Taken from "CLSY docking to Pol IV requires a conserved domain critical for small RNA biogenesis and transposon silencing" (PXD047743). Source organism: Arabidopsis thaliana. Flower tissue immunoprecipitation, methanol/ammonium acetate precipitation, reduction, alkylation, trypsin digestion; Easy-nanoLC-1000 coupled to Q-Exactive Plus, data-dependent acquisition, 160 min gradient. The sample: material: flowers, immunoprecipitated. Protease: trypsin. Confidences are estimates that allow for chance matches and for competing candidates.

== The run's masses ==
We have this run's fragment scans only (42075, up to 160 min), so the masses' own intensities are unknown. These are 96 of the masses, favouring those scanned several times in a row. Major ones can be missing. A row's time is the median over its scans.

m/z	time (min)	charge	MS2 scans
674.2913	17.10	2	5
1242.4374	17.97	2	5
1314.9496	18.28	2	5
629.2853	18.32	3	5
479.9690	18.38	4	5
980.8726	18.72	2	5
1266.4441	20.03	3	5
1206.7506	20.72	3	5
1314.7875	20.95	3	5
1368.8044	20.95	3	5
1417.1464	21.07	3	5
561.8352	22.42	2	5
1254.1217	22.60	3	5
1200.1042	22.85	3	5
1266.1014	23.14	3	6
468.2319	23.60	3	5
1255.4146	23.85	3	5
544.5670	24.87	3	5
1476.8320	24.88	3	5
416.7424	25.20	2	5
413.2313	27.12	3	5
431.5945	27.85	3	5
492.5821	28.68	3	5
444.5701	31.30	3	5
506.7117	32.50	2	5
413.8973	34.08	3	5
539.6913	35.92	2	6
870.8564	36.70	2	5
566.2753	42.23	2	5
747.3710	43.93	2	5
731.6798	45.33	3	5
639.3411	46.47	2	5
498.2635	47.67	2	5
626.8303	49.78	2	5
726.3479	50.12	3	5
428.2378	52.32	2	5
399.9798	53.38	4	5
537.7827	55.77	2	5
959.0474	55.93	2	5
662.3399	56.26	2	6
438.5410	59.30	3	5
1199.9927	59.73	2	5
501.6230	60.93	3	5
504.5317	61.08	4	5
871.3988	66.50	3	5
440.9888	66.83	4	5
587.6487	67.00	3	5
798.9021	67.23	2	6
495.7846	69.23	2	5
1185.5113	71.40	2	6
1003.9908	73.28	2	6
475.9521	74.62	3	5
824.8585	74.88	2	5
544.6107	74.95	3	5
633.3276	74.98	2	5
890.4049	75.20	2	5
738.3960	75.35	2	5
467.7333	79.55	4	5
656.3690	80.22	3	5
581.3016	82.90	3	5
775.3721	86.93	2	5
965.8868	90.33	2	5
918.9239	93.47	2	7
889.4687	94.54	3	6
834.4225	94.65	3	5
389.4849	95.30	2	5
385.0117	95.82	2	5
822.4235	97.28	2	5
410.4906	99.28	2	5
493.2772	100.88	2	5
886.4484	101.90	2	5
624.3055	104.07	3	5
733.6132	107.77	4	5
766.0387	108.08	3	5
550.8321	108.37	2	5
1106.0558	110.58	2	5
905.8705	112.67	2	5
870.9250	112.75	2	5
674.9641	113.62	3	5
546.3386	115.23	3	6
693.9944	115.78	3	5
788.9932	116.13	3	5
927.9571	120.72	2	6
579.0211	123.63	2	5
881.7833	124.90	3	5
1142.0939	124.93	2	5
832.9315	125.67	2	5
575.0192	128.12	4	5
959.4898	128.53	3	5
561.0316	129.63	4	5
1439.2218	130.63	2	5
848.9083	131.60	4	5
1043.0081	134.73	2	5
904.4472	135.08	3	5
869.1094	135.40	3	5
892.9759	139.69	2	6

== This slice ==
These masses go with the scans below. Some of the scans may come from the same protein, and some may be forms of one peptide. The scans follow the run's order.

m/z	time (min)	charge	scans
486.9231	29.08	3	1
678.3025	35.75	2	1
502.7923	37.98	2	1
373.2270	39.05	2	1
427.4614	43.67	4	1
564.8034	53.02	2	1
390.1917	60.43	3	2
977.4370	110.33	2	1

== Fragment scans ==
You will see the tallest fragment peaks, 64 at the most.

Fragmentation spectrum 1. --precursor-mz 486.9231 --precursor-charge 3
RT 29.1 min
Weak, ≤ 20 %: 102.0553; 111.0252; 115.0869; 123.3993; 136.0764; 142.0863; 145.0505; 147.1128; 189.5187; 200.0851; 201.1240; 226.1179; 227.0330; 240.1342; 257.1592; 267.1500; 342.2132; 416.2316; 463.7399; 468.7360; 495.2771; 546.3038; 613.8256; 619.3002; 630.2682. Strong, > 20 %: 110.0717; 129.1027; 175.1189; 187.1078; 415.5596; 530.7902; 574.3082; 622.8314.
Peaks accounted for: Imm-E = 102.0553 | y1 = 175.1189 | a2 = 187.1078 | IS internal = 201.1240 | y12^3 = 415.5596 | y9^2 = 495.2771 | y10^2 = 530.7902 | y11^2 = 574.3082 | y12-H2O^2 = 613.8256 | y5 = 619.3002 | y12^2 = 622.8314
Call: DVPSAGGKKDISER, probability 0.90

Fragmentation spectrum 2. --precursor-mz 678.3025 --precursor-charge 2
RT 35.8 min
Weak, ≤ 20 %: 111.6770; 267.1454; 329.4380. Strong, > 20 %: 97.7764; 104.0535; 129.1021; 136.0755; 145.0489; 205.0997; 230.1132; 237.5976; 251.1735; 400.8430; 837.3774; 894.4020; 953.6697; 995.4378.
Peaks accounted for: Imm-M = 104.0535 | y1-H2O = 129.1021 | b3 = 230.1132 | y9 = 837.3774 | y10 = 894.4020 | y11 = 995.4378
Call: AGTMTGGTSGGMEAK, probability 0.90

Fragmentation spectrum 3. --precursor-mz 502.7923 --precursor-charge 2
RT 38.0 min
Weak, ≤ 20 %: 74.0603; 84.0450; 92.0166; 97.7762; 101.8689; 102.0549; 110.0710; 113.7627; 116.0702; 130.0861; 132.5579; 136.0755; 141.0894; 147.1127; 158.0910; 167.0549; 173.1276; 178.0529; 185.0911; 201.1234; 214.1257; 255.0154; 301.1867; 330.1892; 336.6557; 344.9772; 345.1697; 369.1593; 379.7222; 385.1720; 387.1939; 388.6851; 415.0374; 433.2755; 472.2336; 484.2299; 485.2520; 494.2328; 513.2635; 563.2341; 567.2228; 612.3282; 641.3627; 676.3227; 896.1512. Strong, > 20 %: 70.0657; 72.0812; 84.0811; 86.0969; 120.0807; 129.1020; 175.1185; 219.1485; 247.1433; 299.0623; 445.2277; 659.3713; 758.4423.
Peaks accounted for: Imm-P = 70.0657 | Imm-V = 72.0812 | Imm-T = 74.0603 | Imm-E-H2O = 84.0450 | Imm-K-NH3 = 84.0811 | Imm-E = 102.0549 | Imm-F = 120.0807 | y1-H2O = 129.1020 | y1-NH3 = 130.0861 | y1 = 147.1127 | a2 = 219.1485 | b2 = 247.1433 | y6^2 = 330.1892 | y7^2 = 379.7222 | PEGT internal = 385.1720 | y4 = 433.2755 | PEGTK internal = 513.2635 | y6-H2O = 641.3627 | y6 = 659.3713 | y7 = 758.4423
Call: FVVPEGTKK, probability 0.95

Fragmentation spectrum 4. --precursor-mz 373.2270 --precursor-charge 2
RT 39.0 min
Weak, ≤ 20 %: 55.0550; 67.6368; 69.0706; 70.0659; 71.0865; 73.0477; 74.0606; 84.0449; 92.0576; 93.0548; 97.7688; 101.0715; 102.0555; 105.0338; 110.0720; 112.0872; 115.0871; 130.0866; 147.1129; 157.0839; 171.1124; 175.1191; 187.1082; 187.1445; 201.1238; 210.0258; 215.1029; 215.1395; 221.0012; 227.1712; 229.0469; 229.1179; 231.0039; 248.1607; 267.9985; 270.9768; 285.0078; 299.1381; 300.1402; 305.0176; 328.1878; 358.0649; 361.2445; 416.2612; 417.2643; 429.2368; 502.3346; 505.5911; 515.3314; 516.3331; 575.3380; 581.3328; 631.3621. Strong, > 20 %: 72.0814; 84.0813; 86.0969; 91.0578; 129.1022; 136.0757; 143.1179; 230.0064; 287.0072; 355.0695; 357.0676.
Peaks accounted for: Imm-V = 72.0814 | Imm-T = 74.0606 | Imm-K-NH3 = 84.0813 | Imm-L/I = 86.0969 | y1-H2O = 129.1022 | y1-NH3 = 130.0866 | a2 = 143.1179 | y1 = 147.1129 | b2 = 171.1124 | y2 = 248.1607 | DVL internal = 328.1878 | y3 = 361.2445 | DVLT internal = 429.2368 | y5 = 575.3380 | b6-H2O = 581.3328
Call: AVDVLTK, probability 0.50; anything else, probability 0.50

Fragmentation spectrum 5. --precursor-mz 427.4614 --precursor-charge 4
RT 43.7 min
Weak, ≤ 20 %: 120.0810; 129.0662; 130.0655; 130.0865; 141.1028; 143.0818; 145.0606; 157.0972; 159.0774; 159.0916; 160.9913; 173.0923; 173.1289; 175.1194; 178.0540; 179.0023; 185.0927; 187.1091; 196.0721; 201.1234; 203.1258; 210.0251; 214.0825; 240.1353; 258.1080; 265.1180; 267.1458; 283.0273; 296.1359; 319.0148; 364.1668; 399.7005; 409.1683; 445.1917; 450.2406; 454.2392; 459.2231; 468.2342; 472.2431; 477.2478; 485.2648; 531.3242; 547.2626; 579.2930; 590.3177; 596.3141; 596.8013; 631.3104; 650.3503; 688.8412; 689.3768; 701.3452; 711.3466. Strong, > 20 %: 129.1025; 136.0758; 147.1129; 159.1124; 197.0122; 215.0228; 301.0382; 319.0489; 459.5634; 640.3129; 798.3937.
Peaks accounted for: y1-H2O = 129.1025 | y1-NH3 = 130.0865 | b2 = 145.0606 | y1 = 147.1129 | b3-H2O = 214.0825 | SAH internal = 296.1359 | y3 = 364.1668 | y7^2 = 399.7005 | y8-H2O^2 = 459.2231 | y13^3 = 459.5634 | y8^2 = 468.2342 | y4 = 477.2478 | b12^2 = 547.2626 | PSVSAH internal = 579.2930 | b7-H2O = 596.3141 | y11^2 = 596.8013 | y12-H2O^2 = 631.3104 | y12^2 = 640.3129 | y13^2 = 688.8412 | b8 = 701.3452 | y7 = 798.3937
Call: GSSVPSVSAHPSHIGC(+57.02)K, probability 0.99

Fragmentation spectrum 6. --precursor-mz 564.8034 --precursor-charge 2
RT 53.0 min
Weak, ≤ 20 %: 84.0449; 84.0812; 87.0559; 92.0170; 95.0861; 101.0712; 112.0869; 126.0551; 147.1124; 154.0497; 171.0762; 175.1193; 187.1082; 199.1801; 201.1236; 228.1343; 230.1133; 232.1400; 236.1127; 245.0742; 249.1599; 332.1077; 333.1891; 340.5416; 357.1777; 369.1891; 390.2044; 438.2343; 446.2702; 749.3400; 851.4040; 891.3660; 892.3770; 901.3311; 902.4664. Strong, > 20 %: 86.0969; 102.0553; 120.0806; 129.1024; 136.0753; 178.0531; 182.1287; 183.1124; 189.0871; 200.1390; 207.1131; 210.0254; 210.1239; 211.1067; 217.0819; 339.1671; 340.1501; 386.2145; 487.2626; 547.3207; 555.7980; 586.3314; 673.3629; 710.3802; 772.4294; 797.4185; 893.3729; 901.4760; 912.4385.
Peaks accounted for: Imm-E-H2O = 84.0449 | a1 = 101.0712 | Imm-E = 102.0553 | Imm-R-NH3 = 112.0869 | y1 = 175.1193 | VT-H2O internal = 183.1124 | VS internal = 187.1082 | a2 = 200.1390 | VT internal = 201.1236 | b2-H2O = 210.1239 | b2-NH3 = 211.1067 | b2 = 228.1343 | y2 = 232.1400 | b3-H2O = 339.1671 | b3-NH3 = 340.1501 | b3 = 357.1777 | y4-NH3 = 369.1891 | y4 = 386.2145 | b4-H2O = 438.2343 | y5 = 487.2626 | precursor-H2O^2 = 555.7980 | y6 = 586.3314 | y7 = 673.3629 | y8 = 772.4294 | y9 = 901.4760
Call: QVEVSVTPGGR, probability 0.99

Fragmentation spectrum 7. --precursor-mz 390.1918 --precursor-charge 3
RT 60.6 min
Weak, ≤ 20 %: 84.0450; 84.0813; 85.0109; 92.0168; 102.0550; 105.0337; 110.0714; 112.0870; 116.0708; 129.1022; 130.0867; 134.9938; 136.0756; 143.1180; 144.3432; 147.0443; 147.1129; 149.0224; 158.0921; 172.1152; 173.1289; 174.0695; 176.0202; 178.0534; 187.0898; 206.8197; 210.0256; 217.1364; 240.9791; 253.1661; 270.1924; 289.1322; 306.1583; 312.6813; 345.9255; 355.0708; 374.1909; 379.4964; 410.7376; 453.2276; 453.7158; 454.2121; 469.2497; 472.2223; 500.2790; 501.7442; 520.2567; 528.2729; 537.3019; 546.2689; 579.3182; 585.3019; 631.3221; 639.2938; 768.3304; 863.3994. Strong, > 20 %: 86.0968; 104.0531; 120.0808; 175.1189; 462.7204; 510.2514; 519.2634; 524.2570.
Peaks accounted for: Imm-E-H2O = 84.0450 | Imm-L/I = 86.0968 | Imm-E = 102.0550 | Imm-M = 104.0531 | Imm-R-NH3 = 112.0870 | Imm-F = 120.0808 | y1-NH3 = 158.0921 | y1 = 175.1189 | a2 = 217.1364 | IR internal = 270.1924 | y2-NH3 = 289.1322 | y2 = 306.1583 | y3 = 453.2276 | y7-H2O^2 = 453.7158 | y7-NH3^2 = 454.2121 | y7^2 = 462.7204 | y4 = 510.2514 | y8^2 = 519.2634 | y5 = 639.2938 | y6 = 768.3304 | b7 = 863.3994
Call: MIREEGFMR, probability 0.99

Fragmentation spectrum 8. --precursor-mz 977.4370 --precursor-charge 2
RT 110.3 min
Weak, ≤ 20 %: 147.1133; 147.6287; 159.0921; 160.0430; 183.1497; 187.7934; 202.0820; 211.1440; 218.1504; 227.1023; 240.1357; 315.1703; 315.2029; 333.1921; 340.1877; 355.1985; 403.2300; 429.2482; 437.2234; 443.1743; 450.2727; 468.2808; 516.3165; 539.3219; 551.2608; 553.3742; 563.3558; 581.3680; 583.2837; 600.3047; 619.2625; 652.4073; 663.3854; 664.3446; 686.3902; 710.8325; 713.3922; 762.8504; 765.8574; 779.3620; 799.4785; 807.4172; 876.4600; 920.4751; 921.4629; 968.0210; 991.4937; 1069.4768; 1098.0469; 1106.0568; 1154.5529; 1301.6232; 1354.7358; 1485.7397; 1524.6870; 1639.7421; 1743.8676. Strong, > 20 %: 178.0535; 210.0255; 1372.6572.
Peaks accounted for: y1 = 147.1133 | Imm-W = 159.0921 | b2 = 202.0820 | b3 = 315.1703 | y2 = 333.1921 | y3-NH3 = 429.2482 | y12^2 = 762.8504 | y8 = 1069.4768 | y12 = 1524.6870 | y13 = 1639.7421
Call: SNIDPTEQYSDEEIWK, probability 0.90
Probable second peptide in the scan: IPEKLAFYDYIGNNPAK/2 at m/z 977.01, with b2 = 211.1440 | y2 = 218.1504 | y3 = 315.2029 | b3 = 340.1877 | b4 = 468.2808 | b5 = 581.3680 | b6 = 652.4073 | y7 = 713.3922 | b7 = 799.4785 | y8 = 876.4600 | y10 = 1154.5529 | y11 = 1301.6232 | y12 = 1372.6572 | y13 = 1485.7397

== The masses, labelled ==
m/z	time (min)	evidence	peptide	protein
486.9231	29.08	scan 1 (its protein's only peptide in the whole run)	DVPSAGGKKDISER	NBR1 (rests on one peptide)
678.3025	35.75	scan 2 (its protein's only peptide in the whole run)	AGTMTGGTSGGMEAK	SMC1 (rests on one peptide)
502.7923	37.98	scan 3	FVVPEGTKK	NRPB11
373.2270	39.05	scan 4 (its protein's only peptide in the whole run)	AVDVLTK (uncertain)	signal peptidase I (A0A7G2EM90), if the peptide is right (rests on one peptide)
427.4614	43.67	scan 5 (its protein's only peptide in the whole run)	GSSVPSVSAHPSHIGC(+57.02)K	CEL1 (rests on one peptide)
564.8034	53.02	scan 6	QVEVSVTPGGR	ABC1K8
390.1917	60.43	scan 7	MIREEGFMR	At3g03100
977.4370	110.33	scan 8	SNIDPTEQYSDEEIWK	ABCC4